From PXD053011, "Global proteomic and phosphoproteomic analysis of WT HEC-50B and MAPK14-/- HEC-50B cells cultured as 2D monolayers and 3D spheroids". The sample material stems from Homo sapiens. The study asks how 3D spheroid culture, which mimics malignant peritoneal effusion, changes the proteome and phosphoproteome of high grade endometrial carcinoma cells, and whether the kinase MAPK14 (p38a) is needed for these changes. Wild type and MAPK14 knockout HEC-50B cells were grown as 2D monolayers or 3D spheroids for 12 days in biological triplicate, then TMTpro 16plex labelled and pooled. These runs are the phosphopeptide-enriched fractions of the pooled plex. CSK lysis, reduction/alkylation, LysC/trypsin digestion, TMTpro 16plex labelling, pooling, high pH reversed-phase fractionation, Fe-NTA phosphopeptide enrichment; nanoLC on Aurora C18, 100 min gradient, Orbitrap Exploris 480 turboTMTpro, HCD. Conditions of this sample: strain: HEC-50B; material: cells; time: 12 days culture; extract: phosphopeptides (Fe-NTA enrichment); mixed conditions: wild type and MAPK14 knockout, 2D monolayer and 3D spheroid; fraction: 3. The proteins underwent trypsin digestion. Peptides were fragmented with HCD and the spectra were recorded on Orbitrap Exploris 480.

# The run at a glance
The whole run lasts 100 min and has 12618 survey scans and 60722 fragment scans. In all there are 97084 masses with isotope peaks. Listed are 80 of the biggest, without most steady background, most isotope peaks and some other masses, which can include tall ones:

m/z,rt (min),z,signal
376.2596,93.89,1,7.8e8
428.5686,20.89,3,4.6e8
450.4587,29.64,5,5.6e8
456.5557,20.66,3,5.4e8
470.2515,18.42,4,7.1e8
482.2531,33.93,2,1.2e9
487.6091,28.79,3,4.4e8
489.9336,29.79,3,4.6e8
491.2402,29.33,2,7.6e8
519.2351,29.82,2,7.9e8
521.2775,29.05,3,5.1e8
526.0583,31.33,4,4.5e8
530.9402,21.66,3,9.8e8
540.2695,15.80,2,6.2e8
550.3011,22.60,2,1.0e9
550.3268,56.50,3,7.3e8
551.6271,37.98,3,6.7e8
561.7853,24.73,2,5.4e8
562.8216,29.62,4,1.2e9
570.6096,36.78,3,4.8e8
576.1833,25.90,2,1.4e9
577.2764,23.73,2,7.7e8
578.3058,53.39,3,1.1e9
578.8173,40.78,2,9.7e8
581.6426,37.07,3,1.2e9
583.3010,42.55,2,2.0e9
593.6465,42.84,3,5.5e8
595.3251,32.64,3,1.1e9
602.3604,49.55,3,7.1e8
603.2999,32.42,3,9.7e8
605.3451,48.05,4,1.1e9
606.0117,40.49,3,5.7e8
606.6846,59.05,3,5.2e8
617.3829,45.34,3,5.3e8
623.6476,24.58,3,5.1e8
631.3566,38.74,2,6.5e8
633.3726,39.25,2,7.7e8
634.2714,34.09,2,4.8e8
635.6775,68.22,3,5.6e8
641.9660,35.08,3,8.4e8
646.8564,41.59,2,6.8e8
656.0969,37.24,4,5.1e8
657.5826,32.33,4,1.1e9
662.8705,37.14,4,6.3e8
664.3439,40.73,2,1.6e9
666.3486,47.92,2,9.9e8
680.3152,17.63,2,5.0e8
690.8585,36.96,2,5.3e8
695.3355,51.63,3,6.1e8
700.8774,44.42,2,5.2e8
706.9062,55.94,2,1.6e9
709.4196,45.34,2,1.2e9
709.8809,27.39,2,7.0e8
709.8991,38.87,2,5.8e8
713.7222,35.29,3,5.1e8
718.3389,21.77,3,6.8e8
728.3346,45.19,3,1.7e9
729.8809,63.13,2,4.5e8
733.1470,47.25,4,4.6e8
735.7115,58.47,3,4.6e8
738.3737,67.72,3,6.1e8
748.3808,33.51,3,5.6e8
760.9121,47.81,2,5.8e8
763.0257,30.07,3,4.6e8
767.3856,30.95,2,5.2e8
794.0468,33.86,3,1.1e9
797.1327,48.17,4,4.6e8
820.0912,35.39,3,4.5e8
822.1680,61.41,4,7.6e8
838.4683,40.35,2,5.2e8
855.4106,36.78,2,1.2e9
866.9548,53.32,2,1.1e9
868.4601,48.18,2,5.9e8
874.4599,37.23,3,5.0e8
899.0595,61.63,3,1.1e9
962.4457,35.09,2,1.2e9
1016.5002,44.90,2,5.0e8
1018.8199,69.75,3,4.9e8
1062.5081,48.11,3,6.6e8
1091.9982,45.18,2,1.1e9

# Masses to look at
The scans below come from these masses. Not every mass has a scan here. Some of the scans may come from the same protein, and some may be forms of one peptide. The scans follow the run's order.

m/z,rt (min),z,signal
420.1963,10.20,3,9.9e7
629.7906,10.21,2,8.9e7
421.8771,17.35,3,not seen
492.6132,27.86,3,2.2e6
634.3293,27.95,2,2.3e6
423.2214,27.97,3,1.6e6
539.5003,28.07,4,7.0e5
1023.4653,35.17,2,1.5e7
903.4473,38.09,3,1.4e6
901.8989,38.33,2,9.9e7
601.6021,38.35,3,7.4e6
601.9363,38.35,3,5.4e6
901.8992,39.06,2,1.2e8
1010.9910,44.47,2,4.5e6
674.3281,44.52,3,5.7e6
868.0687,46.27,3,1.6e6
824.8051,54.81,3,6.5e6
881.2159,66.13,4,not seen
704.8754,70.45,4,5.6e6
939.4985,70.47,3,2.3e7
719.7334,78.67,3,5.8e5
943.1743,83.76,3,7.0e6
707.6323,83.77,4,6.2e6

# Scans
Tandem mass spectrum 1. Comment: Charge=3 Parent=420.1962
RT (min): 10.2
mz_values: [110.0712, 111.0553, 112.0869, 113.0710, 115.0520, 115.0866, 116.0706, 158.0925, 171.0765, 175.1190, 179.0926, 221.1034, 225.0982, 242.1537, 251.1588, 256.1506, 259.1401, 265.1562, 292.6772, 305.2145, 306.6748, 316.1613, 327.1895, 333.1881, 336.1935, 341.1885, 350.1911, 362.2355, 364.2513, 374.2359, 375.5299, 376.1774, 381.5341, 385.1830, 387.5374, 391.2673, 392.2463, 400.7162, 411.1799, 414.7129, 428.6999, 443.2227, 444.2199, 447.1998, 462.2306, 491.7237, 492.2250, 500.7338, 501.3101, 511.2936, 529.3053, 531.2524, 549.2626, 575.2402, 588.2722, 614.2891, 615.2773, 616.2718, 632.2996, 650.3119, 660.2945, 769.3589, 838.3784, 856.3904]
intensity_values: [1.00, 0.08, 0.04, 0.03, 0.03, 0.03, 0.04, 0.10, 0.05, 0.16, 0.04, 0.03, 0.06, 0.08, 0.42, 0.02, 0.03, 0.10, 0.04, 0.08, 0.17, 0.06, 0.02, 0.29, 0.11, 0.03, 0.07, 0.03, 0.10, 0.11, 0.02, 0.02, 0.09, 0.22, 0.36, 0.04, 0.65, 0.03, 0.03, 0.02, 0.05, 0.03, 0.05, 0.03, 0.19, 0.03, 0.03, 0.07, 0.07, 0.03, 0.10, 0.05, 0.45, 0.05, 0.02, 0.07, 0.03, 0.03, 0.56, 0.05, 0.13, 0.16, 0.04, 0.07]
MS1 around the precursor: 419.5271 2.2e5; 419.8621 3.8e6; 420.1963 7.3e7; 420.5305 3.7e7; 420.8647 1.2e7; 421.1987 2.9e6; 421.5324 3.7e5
Labelled peaks:
mz,ion
175.1190,y1
333.1881,y3
462.2306,y4
549.2626,y5
392.2463,b1
529.3053,b2
265.1562,b2²⁺
158.0925,y1-NH3
259.1401,y2-NH3
316.1613,y3-NH3
444.2199,y4-H2O
531.2524,y5-H2O
632.2996,y6-H3PO4
769.3589,y7-H3PO4
385.1830,y7-H3PO4²⁺
511.2936,b2-H2O
256.1506,b2-H2O²⁺
306.6748,b3-H3PO4²⁺
350.1911,b4-H3PO4²⁺
414.7129,b5-H3PO4²⁺
443.2227,b6-H3PO4²⁺
364.2513,a1
501.3101,a2
387.5374,p-H3PO4³⁺
110.0712,imm H
112.0869,imm R-NH3
305.2145,whole tag
Candidate peptides: {"[TMTpro]-SHT[Phospho]SEGTR": 0.98}

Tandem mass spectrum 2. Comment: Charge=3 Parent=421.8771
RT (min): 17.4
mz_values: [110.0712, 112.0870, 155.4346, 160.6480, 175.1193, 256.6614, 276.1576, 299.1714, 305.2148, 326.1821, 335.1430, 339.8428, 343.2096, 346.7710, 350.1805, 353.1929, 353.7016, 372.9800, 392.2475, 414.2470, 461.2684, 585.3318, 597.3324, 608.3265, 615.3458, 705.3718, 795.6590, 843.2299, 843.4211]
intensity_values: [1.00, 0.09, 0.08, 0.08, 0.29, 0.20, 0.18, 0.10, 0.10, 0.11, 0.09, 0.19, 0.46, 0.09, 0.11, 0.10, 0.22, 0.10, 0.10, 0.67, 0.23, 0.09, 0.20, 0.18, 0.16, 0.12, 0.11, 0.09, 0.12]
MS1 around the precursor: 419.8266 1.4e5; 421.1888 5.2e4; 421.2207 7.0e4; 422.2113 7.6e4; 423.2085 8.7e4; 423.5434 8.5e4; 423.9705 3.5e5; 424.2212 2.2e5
Labelled peaks:
mz,ion
175.1193,y1
343.2096,y3
414.2470,y4
276.1576,y5²⁺
608.3265,y6
353.1929,y7²⁺
392.2475,b1
326.1821,y3-NH3
461.2684,b2-H3PO4
615.3458,b4-H3PO4
110.0712,imm H
112.0870,imm R-NH3
305.2148,whole tag
Candidate peptides: {"[TMTpro]-SS[Phospho]PGHAPAR": 0.98}

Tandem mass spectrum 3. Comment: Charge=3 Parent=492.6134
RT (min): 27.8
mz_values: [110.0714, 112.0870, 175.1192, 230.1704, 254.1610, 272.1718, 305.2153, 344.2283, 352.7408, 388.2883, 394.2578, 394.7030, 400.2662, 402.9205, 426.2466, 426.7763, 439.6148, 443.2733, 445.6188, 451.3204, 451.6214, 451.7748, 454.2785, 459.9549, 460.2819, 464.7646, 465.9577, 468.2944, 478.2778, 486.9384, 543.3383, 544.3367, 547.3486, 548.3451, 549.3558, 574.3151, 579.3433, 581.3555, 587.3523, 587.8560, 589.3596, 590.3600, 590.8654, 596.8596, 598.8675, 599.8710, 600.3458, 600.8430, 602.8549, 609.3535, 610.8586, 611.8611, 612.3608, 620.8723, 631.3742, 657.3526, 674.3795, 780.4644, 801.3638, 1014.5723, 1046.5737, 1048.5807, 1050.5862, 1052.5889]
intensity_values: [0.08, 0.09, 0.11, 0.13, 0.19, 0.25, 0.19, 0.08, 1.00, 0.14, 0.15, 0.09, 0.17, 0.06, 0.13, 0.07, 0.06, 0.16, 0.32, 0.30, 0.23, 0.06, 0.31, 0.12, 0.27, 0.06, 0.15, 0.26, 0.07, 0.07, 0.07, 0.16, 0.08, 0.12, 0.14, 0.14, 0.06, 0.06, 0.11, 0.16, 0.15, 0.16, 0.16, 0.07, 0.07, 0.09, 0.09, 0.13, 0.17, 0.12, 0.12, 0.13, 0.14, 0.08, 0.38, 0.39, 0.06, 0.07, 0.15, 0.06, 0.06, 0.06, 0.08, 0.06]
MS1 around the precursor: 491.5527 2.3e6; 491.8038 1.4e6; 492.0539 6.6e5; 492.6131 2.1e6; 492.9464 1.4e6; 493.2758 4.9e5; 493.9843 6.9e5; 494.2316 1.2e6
Labelled peaks: -
Candidate peptides: no confident match

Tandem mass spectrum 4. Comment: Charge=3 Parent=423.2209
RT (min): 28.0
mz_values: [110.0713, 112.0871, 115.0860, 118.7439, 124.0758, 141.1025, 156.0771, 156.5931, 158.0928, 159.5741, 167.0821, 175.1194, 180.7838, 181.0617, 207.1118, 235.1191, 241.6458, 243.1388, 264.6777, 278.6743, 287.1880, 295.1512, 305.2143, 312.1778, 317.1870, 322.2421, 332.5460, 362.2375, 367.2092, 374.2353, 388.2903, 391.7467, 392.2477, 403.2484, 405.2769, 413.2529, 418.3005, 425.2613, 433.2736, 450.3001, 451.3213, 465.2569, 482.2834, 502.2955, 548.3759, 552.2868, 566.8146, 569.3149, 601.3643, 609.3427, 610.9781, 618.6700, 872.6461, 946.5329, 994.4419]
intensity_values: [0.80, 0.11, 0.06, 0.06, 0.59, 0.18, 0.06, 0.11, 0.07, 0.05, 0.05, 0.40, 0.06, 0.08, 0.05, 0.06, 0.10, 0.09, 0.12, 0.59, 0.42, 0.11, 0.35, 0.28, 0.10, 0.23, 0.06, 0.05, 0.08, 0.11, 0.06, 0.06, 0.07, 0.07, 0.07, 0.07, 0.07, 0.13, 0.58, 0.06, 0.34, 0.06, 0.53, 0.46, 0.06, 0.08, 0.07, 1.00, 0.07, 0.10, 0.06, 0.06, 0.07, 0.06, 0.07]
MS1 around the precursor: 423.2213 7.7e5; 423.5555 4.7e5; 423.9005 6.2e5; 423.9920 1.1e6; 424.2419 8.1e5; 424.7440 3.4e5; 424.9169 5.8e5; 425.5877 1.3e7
Labelled peaks:
mz,ion
175.1194,y1
312.1778,y2
156.5931,y2²⁺
425.2613,y3
482.2834,y4
241.6458,y4²⁺
569.3149,y5
433.2736,b1
158.0928,y1-NH3
295.1512,y2-NH3
465.2569,y4-NH3
552.2868,y5-NH3
502.2955,b2-H3PO4
601.3643,b3-H3PO4
405.2769,a1
110.0713,imm H
112.0871,imm R-NH3
305.2143,whole tag
Candidate peptides: {"[TMTpro]-QS[Phospho]VSGLHR": 0.99}

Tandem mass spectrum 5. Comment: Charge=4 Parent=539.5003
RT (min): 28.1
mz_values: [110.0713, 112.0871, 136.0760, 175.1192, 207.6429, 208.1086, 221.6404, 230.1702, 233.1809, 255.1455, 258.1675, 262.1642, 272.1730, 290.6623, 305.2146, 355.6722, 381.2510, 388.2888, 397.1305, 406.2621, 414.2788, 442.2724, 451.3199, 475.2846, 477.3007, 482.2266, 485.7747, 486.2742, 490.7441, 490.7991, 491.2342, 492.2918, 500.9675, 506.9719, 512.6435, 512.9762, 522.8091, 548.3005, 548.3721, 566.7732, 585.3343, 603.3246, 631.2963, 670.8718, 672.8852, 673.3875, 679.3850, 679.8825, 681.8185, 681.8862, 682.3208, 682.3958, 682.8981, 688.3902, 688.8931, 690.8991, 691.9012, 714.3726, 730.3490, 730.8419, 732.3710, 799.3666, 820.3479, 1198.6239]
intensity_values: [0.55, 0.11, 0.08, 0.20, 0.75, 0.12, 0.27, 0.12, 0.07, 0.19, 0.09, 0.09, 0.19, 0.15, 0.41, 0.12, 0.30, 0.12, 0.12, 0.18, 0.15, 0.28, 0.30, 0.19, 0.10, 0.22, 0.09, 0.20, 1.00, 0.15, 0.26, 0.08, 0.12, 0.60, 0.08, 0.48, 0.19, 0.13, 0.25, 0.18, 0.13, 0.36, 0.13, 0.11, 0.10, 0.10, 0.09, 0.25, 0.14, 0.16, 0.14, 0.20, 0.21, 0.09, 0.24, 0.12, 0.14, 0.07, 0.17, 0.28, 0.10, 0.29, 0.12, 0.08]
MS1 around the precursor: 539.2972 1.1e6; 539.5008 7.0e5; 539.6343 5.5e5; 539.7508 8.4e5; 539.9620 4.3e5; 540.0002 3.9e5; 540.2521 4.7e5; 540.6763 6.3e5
Labelled peaks:
mz,ion
175.1192,y1
272.1730,y2
603.3246,y5
732.3710,y6
566.7732,y9²⁺
631.2963,y10²⁺
681.8185,y11²⁺
730.3490,y12²⁺
442.2724,b1
221.6404,b1²⁺
255.1455,y2-NH3
414.2788,a1
110.0713,imm H
112.0871,imm R-NH3
136.0760,imm Y
305.2146,whole tag
682.3208,y11²⁺+i
Candidate peptides: {"[TMTpro]-HSS[Phospho]PTEERDEPAYPR": 0.70, "[TMTpro]-HS[Phospho]SPTEERDEPAYPR": 0.30}

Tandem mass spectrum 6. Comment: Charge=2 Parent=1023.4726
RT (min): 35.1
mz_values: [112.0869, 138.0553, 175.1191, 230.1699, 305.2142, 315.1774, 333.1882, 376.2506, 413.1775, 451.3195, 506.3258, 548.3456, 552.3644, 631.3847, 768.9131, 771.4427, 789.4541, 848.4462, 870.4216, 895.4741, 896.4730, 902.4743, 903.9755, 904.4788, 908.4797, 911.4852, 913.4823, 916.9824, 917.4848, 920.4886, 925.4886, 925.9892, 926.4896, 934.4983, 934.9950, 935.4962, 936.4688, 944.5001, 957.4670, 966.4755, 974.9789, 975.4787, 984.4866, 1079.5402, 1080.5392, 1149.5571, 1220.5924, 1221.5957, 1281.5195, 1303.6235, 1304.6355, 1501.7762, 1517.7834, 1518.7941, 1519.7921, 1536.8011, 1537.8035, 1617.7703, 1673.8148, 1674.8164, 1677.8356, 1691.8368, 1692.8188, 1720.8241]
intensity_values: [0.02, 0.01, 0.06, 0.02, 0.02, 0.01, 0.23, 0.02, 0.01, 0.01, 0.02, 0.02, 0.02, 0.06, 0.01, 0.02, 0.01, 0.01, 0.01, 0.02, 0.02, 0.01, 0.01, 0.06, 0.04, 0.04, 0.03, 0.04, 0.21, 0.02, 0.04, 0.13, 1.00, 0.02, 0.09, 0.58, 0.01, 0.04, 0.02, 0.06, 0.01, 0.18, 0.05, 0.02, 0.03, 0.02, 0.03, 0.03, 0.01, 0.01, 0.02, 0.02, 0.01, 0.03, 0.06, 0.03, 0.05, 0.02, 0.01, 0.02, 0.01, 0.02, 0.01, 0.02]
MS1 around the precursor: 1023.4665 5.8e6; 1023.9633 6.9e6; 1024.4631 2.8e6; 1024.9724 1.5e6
Labelled peaks:
mz,ion
175.1191,y1
333.1882,y3
848.4462,y8
548.3456,b2
315.1774,y3-H2O
917.4848,y9-H3PO4
631.3847,b3-H3PO4
789.4541,b5-H3PO4
870.4216,b5-NH3
112.0869,imm R-NH3
305.2142,whole tag
Candidate peptides: {"[TMTpro]-SRT[Phospho]ASGSS[Phospho]VTSLDGTR": 0.20, "[TMTpro]-SRT[Phospho]ASGS[Phospho]SVTSLDGTR": 0.15, "[TMTpro]-SRTAS[Phospho]GSS[Phospho]VTSLDGTR": 0.10, "[TMTpro]-S[Phospho]RTASGSS[Phospho]VTSLDGTR": 0.05, "none of these": 0.50}

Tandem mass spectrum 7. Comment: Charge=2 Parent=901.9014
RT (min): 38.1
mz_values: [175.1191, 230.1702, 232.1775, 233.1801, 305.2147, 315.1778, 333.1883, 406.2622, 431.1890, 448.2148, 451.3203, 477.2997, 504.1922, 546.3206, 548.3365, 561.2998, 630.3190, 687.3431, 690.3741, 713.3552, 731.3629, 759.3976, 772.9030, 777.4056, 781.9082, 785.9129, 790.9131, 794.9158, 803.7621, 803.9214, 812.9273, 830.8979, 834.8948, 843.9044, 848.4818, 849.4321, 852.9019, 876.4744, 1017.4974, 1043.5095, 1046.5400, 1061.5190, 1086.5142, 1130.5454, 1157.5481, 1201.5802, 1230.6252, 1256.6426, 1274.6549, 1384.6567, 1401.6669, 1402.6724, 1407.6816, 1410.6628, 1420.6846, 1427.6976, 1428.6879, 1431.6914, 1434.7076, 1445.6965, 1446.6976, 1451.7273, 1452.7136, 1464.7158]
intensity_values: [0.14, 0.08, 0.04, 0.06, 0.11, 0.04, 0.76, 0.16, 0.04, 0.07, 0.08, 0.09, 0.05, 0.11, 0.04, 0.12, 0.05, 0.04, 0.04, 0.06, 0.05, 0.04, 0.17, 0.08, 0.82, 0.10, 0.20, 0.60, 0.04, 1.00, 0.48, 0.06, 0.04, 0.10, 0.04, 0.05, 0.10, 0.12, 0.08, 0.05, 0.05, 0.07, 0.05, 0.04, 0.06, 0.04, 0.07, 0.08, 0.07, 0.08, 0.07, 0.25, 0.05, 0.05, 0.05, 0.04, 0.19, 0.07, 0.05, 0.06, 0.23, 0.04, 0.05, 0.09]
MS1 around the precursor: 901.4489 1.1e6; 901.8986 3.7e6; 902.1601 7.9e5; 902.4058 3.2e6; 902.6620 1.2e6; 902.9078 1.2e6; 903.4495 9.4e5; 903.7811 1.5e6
Labelled peaks:
mz,ion
175.1191,y1
333.1883,y3
448.2148,y4
561.2998,y5
406.2622,b1
477.2997,b2
315.1778,y3-H2O
431.1890,y4-NH3
630.3190,y6-H3PO4
731.3629,y7-H3PO4
1061.5190,y11-H3PO4
546.3206,b3-H3PO4
690.3741,b5-H3PO4
777.4056,b6-H3PO4
876.4744,b7-H3PO4
305.2147,whole tag
Candidate peptides: {"[TMTpro]-TAS[Phospho]GSSVTS[Phospho]LDGTR": 0.90}

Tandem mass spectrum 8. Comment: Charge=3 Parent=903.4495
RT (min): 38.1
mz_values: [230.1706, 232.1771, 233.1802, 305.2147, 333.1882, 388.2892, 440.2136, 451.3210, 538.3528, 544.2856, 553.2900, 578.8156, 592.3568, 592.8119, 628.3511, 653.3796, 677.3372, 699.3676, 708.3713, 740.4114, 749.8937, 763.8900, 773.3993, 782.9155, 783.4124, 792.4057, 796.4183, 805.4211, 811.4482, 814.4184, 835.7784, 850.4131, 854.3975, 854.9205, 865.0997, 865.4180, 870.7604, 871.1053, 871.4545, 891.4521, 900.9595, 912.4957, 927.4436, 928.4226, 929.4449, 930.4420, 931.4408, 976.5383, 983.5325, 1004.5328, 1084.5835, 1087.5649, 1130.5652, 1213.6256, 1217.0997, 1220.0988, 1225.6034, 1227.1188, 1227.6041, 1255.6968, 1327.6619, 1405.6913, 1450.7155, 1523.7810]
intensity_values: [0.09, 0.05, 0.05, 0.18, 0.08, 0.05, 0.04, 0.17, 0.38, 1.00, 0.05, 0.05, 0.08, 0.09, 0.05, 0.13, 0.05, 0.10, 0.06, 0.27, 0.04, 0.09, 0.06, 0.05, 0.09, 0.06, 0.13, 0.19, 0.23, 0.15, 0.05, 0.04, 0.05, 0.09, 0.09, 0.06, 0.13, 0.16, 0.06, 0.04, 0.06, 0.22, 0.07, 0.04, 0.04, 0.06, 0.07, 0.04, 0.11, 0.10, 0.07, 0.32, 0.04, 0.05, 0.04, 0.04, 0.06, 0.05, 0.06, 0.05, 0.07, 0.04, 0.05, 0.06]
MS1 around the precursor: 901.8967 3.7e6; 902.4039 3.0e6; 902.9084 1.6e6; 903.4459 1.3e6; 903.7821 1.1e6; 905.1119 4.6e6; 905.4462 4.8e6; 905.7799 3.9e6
Labelled peaks:
mz,ion
451.3210,y1
538.3528,y2
653.3796,y3
740.4114,y4
811.4482,y5
912.4957,y6
983.5325,y7
1084.5835,y8
1213.6256,y9
1327.6619,y10
1523.7810,y12
592.3568,b2
1004.5328,b6
1087.5649,b7-H3PO4
544.2856,b7-H3PO4²⁺
592.8119,b8-H3PO4²⁺
699.3676,b10-H3PO4²⁺
763.8900,b11-H3PO4²⁺
814.4184,b12-H3PO4²⁺
854.3975,b12-H2O²⁺
976.5383,a6
440.2136,internal PVNE
305.2147,whole tag
Candidate peptides: {"[TMTpro]-MRPNSNT[Phospho]PVNETATASDSK[TMTpro]": 0.98}

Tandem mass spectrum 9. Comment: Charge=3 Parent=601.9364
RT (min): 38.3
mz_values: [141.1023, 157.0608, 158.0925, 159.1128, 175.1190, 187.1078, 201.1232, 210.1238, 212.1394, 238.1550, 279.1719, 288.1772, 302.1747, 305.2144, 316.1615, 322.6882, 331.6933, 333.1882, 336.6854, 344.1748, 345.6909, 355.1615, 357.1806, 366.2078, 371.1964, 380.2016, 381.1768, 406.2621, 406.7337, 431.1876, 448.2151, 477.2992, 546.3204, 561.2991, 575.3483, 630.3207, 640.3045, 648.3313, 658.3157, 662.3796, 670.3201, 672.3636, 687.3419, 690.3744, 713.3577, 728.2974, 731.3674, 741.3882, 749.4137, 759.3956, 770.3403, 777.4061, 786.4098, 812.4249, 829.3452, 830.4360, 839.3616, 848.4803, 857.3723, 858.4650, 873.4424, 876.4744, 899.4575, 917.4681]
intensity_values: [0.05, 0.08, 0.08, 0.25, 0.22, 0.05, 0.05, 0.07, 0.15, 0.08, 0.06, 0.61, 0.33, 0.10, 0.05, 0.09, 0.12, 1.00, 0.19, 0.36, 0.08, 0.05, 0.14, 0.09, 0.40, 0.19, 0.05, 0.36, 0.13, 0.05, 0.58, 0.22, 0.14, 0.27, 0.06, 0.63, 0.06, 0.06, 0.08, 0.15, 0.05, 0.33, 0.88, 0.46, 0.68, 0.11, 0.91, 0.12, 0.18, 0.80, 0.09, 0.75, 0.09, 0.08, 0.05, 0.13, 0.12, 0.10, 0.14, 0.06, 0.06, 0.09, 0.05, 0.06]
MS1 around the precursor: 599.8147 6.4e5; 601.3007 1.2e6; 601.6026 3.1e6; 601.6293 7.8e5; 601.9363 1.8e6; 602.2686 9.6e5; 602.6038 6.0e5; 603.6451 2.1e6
Labelled peaks:
mz,ion
175.1190,y1
333.1882,y3
448.2151,y4
561.2991,y5
728.2974,y6
829.3452,y7
406.2621,b1
477.2992,b2
158.0925,y1-NH3
316.1615,y3-NH3
431.1876,y4-NH3
630.3207,y6-H3PO4
731.3674,y7-H3PO4
830.4360,y8-H3PO4
917.4681,y9-H3PO4
546.3204,b3-H3PO4
690.3744,b5-H3PO4
770.3403,b5-H2O
777.4061,b6-H3PO4
857.3723,b6-H2O
876.4744,b7-H3PO4
159.1128,internal SV-CO
187.1078,internal SV
201.1232,internal VT
305.2144,whole tag
Candidate peptides: {"[TMTpro]-TAS[Phospho]GSSVTS[Phospho]LDGTR selected as M+1": 0.90, "[TMTpro]-TAS[Phospho]GSSVT[Phospho]SLDGTR selected as M+1": 0.05}

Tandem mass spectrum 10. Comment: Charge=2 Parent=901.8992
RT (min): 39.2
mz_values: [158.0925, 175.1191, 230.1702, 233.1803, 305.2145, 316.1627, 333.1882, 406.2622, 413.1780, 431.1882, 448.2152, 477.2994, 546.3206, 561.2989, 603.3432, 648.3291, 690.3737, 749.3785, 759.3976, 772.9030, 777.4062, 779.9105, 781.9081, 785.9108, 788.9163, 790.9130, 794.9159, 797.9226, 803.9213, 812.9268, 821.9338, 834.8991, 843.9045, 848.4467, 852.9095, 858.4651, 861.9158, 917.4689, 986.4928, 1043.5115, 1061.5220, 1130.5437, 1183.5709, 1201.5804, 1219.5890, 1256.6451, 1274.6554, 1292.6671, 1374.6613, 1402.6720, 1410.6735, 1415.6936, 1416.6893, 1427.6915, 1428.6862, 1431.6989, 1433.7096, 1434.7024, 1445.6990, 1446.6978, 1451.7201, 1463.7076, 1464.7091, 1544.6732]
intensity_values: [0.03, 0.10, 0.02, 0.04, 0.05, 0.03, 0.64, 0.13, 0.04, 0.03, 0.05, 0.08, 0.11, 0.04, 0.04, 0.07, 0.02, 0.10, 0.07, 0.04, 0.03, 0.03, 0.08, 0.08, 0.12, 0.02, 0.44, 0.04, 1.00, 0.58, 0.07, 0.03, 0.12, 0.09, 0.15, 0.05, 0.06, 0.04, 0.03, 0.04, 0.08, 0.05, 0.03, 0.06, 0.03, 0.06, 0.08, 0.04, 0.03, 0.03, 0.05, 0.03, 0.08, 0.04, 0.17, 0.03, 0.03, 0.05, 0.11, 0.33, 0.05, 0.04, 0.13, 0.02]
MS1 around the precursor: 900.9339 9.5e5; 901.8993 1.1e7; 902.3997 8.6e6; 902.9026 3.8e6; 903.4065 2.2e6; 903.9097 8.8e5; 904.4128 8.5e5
Same precursor as scan 7. A modification may sit on another residue here, which would move the fragments between the two sites. The peaks in common include that scan's b1, b2, y1, y3, y4 and y5.
Labelled peaks:
mz,ion
175.1191,y1
333.1882,y3
448.2152,y4
561.2989,y5
648.3291,y6
749.3785,y7
848.4467,y8
406.2622,b1
477.2994,b2
158.0925,y1-NH3
316.1627,y3-NH3
431.1882,y4-NH3
917.4689,y9-H3PO4
1061.5220,y11-H3PO4
546.3206,b3-H3PO4
603.3432,b4-H3PO4
690.3737,b5-H3PO4
852.9095,p-H3PO4²⁺
305.2145,whole tag
Candidate peptides: {"[TMTpro]-TAS[Phospho]GSS[Phospho]VTSLDGTR": 0.95}

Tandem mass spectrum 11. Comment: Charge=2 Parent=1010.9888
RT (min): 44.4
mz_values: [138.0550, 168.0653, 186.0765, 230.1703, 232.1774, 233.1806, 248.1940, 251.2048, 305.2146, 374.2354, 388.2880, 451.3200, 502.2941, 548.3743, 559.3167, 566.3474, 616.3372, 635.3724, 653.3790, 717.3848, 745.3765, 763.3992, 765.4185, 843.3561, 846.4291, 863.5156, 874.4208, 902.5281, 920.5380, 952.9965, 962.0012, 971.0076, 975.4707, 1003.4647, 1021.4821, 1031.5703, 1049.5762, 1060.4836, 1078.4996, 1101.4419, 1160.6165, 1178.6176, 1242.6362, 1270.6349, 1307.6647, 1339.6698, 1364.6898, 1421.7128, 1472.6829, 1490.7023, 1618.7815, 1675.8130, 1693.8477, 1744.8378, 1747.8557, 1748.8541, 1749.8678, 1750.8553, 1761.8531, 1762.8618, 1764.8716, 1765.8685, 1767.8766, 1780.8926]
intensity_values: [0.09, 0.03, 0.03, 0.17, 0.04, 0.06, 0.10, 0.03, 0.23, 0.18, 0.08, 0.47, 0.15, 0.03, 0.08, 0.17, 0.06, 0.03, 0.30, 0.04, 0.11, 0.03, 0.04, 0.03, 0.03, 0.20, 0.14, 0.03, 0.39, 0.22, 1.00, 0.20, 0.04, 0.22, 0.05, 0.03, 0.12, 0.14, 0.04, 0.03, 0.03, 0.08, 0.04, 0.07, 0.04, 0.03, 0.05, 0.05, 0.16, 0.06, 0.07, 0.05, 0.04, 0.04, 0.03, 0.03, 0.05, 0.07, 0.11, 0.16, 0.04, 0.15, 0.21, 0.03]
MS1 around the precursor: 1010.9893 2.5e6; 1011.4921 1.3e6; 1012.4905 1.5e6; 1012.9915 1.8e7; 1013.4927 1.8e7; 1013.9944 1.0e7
Labelled peaks:
mz,ion
451.3200,y1
566.3474,y2
653.3790,y3
863.5156,y5
920.5380,y6
1049.5762,y7
1178.6176,y8
1307.6647,y9
1364.6898,y10
1421.7128,y11
843.3561,b5
1101.4419,b7
635.3724,y3-H2O
902.5281,y6-H2O
1031.5703,y7-H2O
1160.6165,y8-H2O
502.2941,b2-H3PO4
559.3167,b3-H3PO4
616.3372,b4-H3PO4
745.3765,b5-H3PO4
874.4208,b6-H3PO4
1003.4647,b7-H3PO4
1060.4836,b8-H3PO4
1270.6349,b10-H3PO4
1472.6829,b12-H3PO4
962.0012,p-H3PO4²⁺
305.2146,whole tag
Candidate peptides: {"[TMTpro]-S[Phospho]QGGEEEGPLSDK[TMTpro]": 0.99}

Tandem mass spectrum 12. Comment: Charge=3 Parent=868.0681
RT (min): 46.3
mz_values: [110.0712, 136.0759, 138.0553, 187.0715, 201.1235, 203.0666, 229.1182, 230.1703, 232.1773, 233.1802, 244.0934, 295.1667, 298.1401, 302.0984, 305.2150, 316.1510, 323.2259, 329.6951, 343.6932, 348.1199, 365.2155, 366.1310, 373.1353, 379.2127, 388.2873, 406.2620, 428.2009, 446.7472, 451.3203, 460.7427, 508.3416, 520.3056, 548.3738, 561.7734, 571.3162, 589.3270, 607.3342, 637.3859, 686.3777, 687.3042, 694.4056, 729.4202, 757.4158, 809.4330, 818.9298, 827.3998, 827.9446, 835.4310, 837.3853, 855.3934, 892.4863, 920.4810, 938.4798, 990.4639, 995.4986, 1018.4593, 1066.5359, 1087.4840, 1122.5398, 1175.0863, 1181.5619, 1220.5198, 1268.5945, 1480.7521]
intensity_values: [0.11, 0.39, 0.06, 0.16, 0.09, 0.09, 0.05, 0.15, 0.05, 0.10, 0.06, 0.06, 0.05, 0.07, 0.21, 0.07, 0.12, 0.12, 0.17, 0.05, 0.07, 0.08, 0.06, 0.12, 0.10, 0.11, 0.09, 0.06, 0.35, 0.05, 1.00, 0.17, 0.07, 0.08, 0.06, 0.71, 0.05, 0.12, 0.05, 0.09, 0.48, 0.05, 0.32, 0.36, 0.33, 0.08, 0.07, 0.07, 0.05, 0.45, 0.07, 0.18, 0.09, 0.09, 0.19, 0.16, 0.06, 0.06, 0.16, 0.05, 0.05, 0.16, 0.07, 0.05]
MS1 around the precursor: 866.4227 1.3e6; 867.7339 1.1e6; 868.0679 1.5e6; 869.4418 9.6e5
Labelled peaks:
mz,ion
451.3203,y1
508.3416,y2
637.3859,y3
694.4056,y4
809.4330,y5
938.4798,y6
995.4986,y7
1066.5359,y8
1181.5619,y9
1268.5945,y10
406.2620,b1
520.3056,b2
687.3042,b3
855.3934,b5
1018.4593,b6
1220.5198,b8
589.3270,b3-H3PO4
686.3777,b4-H3PO4
757.4158,b5-H3PO4
837.3853,b5-H2O
920.4810,b6-H3PO4
1087.4840,b7-H2O
1122.5398,b8-H3PO4
827.3998,a5
990.4639,a6
187.0715,internal DA
201.1235,internal IS
203.0666,internal SD
229.1182,internal DI
244.0934,internal DAG
298.1401,internal SDI-H2O
302.0984,internal GED
316.1510,internal SDI
348.1199,internal YSD-H2O
366.1310,internal YSD
373.1353,internal DAGE
136.0759,imm Y
305.2150,whole tag
Candidate peptides: {"[TMTpro]-TNS[Phospho]PAYSDISDAGEDGEGK[TMTpro] selected as M+1": 0.99}

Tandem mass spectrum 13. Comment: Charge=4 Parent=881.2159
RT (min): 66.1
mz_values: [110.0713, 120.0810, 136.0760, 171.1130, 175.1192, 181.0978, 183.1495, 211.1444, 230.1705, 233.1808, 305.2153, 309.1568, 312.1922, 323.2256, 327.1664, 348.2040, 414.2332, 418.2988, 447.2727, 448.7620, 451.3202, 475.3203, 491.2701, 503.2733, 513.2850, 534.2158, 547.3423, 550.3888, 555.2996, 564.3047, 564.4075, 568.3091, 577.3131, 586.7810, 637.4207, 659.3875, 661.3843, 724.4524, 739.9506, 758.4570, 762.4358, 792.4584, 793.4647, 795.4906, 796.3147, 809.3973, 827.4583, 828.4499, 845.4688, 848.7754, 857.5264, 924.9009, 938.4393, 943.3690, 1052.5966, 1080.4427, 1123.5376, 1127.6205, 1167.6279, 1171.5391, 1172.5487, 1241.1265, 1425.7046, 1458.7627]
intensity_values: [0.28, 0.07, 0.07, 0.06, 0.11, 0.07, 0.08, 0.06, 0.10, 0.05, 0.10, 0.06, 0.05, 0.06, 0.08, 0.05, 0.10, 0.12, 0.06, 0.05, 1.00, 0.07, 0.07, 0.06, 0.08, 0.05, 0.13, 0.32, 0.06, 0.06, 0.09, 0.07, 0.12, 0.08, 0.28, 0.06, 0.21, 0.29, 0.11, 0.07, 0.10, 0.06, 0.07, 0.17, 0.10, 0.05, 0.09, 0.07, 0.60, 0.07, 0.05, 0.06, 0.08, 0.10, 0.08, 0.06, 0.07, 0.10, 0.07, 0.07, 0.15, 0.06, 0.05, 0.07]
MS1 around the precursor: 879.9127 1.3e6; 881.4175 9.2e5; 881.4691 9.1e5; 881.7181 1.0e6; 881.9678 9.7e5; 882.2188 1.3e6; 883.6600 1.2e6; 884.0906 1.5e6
Labelled peaks:
mz,ion
451.3202,y1
550.3888,y2
637.4207,y3
724.4524,y4
795.4906,y5
1052.5966,y8
1167.6279,y9
418.2988,b1
547.3423,b2
661.3843,b3
762.4358,b4
845.4688,b5-H2O
1123.5376,b7-H2O
183.1495,internal PL-CO
211.1444,internal PL
312.1922,internal PLT
348.2040,internal PLH
447.2727,internal PLHV
659.3875,internal PLTPLH
110.0713,imm H
305.2153,whole tag
Candidate peptides: {"[TMTpro]-LENTTPT[Phospho]QPLTPLHVVTQN[Deamidated]GAEASSVK[TMTpro]": 0.60, "[TMTpro]-LENTT[Phospho]PTQPLTPLHVVTQNGAEASSVK[TMTpro] selected as M+1": 0.25, "none of these": 0.15}

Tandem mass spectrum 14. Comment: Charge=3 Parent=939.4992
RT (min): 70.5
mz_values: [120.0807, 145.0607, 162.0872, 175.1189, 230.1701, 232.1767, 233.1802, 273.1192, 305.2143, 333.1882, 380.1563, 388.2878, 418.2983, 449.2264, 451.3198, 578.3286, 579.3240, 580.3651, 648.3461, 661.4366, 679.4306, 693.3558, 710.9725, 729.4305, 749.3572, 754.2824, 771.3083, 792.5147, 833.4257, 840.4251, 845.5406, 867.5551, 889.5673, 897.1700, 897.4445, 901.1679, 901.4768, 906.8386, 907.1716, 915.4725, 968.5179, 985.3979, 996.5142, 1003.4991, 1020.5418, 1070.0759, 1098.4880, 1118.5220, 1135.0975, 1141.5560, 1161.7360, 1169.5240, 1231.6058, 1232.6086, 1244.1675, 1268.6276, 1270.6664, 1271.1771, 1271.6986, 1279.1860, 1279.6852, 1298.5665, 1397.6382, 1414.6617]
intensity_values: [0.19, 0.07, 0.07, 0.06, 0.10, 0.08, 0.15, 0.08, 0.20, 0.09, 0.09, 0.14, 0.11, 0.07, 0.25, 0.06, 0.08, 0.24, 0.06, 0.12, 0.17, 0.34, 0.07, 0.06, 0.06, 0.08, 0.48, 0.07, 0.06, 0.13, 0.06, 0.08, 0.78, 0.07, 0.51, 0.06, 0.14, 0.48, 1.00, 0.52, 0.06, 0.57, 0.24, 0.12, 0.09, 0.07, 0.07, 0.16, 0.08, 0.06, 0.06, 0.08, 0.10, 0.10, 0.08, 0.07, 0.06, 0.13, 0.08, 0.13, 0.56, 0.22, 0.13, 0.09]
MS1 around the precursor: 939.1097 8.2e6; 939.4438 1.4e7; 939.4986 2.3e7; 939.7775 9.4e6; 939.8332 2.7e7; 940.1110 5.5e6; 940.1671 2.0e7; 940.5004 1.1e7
Labelled peaks:
mz,ion
451.3198,y1
580.3651,y2
679.4306,y3
792.5147,y4
889.5673,y5
661.4366,y6²⁺
710.9725,y7²⁺
867.5551,y10²⁺
771.3083,b6-H3PO4
985.3979,b8-H3PO4
1098.4880,b9-H3PO4
1169.5240,b10-H3PO4
1298.5665,b11-H3PO4
1397.6382,b12-H3PO4
915.4725,b13-H3PO4²⁺
1020.5418,b15-H3PO4²⁺
1070.0759,b16-H3PO4²⁺
906.8386,p-H3PO4³⁺
305.2143,whole tag
907.1716,p-H3PO4³⁺+i
Candidate peptides: {"[Acetyl]-S[Phospho]REMQDVDLAEVK[TMTpro]PLVEK[TMTpro]": 0.99}

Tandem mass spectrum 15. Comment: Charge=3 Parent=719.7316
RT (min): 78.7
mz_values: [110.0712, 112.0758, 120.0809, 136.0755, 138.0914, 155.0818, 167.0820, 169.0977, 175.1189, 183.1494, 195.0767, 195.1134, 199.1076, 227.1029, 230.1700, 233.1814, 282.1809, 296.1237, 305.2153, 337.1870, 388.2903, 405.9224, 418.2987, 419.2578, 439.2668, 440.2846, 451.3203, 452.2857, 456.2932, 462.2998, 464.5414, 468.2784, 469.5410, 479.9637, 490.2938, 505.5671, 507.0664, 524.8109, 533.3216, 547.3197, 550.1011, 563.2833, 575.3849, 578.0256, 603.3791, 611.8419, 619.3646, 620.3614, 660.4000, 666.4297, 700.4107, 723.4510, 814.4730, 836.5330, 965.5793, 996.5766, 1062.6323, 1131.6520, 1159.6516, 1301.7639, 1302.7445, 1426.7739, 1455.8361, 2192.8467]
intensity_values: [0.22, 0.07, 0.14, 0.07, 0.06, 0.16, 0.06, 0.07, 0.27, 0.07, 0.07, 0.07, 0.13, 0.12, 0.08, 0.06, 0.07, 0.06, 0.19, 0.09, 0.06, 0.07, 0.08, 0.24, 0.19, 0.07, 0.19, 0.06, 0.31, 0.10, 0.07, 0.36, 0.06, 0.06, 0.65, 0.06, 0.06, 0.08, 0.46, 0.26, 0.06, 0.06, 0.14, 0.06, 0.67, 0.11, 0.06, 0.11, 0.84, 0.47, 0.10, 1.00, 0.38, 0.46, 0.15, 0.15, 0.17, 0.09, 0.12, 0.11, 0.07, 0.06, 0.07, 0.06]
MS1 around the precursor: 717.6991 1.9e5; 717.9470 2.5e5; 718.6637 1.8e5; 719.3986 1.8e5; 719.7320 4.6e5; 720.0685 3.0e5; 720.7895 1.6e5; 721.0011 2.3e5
Labelled peaks:
mz,ion
175.1189,y1
456.2932,y4
666.4297,y6
723.4510,y7
836.5330,y8
965.5793,y9
1062.6323,y10
419.2578,b1
490.2938,b2
603.3791,b3
660.4000,b4
814.4730,b6
439.2668,y4-NH3
1131.6520,y11-H3PO4
1301.7639,y13-H3PO4
1455.8361,y15-H3PO4
996.5766,b8-H3PO4
462.2998,a2
575.3849,a3
155.0818,internal GP
169.0977,internal PA
199.1076,internal PE-CO
227.1029,internal PE
282.1809,internal LPA
305.2153,whole tag
Candidate peptides: {"[TMTpro]-NALGPGLS[Phospho]PELGPLPALR selected as M+1": 0.99}

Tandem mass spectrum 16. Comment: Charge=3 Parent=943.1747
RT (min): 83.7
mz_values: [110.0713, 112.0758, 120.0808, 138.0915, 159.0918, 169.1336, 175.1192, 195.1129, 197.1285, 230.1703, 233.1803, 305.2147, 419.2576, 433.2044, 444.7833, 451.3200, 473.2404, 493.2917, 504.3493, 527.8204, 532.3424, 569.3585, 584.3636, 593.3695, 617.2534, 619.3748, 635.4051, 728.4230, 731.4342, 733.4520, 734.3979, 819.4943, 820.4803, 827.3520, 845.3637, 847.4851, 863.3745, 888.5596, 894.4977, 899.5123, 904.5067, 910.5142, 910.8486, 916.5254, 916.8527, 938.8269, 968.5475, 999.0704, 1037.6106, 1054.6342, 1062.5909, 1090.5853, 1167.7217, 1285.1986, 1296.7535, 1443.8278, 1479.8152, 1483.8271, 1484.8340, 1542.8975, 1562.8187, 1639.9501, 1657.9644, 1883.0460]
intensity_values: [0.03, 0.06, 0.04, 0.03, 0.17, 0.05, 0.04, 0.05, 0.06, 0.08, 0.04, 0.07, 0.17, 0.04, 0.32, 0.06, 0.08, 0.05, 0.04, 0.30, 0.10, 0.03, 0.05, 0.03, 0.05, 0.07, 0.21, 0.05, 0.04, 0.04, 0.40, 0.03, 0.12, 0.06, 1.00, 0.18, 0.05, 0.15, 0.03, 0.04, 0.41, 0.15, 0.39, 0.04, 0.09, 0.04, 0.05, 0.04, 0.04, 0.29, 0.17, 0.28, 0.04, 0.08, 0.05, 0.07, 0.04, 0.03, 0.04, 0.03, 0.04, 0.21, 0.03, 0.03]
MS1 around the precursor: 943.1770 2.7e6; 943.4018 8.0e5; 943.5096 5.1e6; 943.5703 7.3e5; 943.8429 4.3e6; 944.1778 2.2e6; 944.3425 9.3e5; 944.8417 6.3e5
Labelled peaks:
mz,ion
451.3200,y1
635.4051,y3
888.5596,y5
444.7833,y5²⁺
419.2576,b1
532.3424,b2
619.3748,b3
734.3979,b4
847.4851,b5
904.5067,b6
1090.5853,b7
1562.8187,b11
1054.6342,y7-H3PO4
527.8204,y7-H3PO4²⁺
1167.7217,y8-H3PO4
584.3636,y8-H3PO4²⁺
1296.7535,y9-H3PO4
1443.8278,y10-H3PO4
1542.8975,y11-H3PO4
1639.9501,y12-H3PO4
820.4803,y12-H3PO4²⁺
1883.0460,y14-H3PO4
504.3493,a2
819.4943,a5
1062.5909,a7
910.5142,p-H3PO4³⁺
169.1336,internal PV-CO
197.1285,internal PV
473.2404,internal PVFE
120.0808,imm F
159.0918,imm W
305.2147,whole tag
910.8486,p-H3PO4³⁺+i
Candidate peptides: {"[TMTpro]-NLSDIGWPVFEIPS[Phospho]PRPSK[TMTpro]": 0.99}

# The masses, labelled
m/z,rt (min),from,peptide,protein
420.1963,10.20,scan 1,[TMTpro]-SHT[Phospho]SEGTR,NDRG1
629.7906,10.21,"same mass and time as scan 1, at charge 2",[TMTpro]-SHT[Phospho]SEGTR,NDRG1
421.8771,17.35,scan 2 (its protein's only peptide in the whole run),[TMTpro]-SS[Phospho]PGHAPAR,DBP (rests on one peptide)
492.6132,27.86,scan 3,not assigned,-
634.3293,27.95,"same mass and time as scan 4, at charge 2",[TMTpro]-QS[Phospho]VSGLHR,LRRC47
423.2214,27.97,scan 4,[TMTpro]-QS[Phospho]VSGLHR,LRRC47
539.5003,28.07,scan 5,[TMTpro]-HSS[Phospho]PTEERDEPAYPR (site uncertain),MAP3K4 (or a close relative)
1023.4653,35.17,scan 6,[TMTpro]-SRT[Phospho]ASGSS[Phospho]VTSLDGTR (only a guess),"NDRG1, if the peptide is right"
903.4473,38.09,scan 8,[TMTpro]-MRPNSNT[Phospho]PVNETATASDSK[TMTpro],ZNF609
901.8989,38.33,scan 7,[TMTpro]-TAS[Phospho]GSSVTS[Phospho]LDGTR,NDRG1
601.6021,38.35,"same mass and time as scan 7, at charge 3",[TMTpro]-TAS[Phospho]GSSVTS[Phospho]LDGTR,NDRG1
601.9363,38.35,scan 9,[TMTpro]-TAS[Phospho]GSSVTS[Phospho]LDGTR selected as M+1 (site uncertain),NDRG1
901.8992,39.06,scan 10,[TMTpro]-TAS[Phospho]GSS[Phospho]VTSLDGTR,NDRG1
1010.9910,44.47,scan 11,[TMTpro]-S[Phospho]QGGEEEGPLSDK[TMTpro],MAF1
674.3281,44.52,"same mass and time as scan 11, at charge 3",[TMTpro]-S[Phospho]QGGEEEGPLSDK[TMTpro],MAF1
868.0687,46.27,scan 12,[TMTpro]-TNS[Phospho]PAYSDISDAGEDGEGK[TMTpro] selected as M+1,ZNF609
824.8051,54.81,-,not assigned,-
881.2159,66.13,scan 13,[TMTpro]-LENTTPT[Phospho]QPLTPLHVVTQN[Deamidated]GAEASSVK[TMTpro] (modification uncertain),ZNF609
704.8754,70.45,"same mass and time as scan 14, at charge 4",[Acetyl]-S[Phospho]REMQDVDLAEVK[TMTpro]PLVEK[TMTpro],NDRG1
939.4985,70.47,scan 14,[Acetyl]-S[Phospho]REMQDVDLAEVK[TMTpro]PLVEK[TMTpro],NDRG1
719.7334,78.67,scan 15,[TMTpro]-NALGPGLS[Phospho]PELGPLPALR selected as M+1,LRRC47
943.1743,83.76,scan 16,[TMTpro]-NLSDIGWPVFEIPS[Phospho]PRPSK[TMTpro],MAP3K4 (or a close relative)
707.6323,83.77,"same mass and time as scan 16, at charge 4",[TMTpro]-NLSDIGWPVFEIPS[Phospho]PRPSK[TMTpro],MAP3K4 (or a close relative)

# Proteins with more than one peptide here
- Scans 1, 7, 9, 10 and 14: 3 peptides of Protein NDRG1 (NDRG1, Q92597). These scans cover residues 2-19, 328-341 and 344-351 of its 394 residues. Scan 6 may belong here too.
- Scans 4 and 15: 2 peptides of Leucine-rich repeat-containing protein 47 (LRRC47, Q8N1G4). These scans cover residues 85-102 and 430-437 of its 583 residues.
- Scans 5 and 16: 2 peptides of Isoform 2 of Mitogen-activated protein kinase kinase kinase 4 (MAP3K4, Q9Y6R4-2). These scans cover residues 418-436 and 1200-1214 of its 1558 residues. Each could also come from a close relative.
- Scans 8, 12 and 13: 3 peptides of Zinc finger protein 609 (ZNF609, O15014). These scans cover residues 375-393 and 813-858 of its 1411 residues.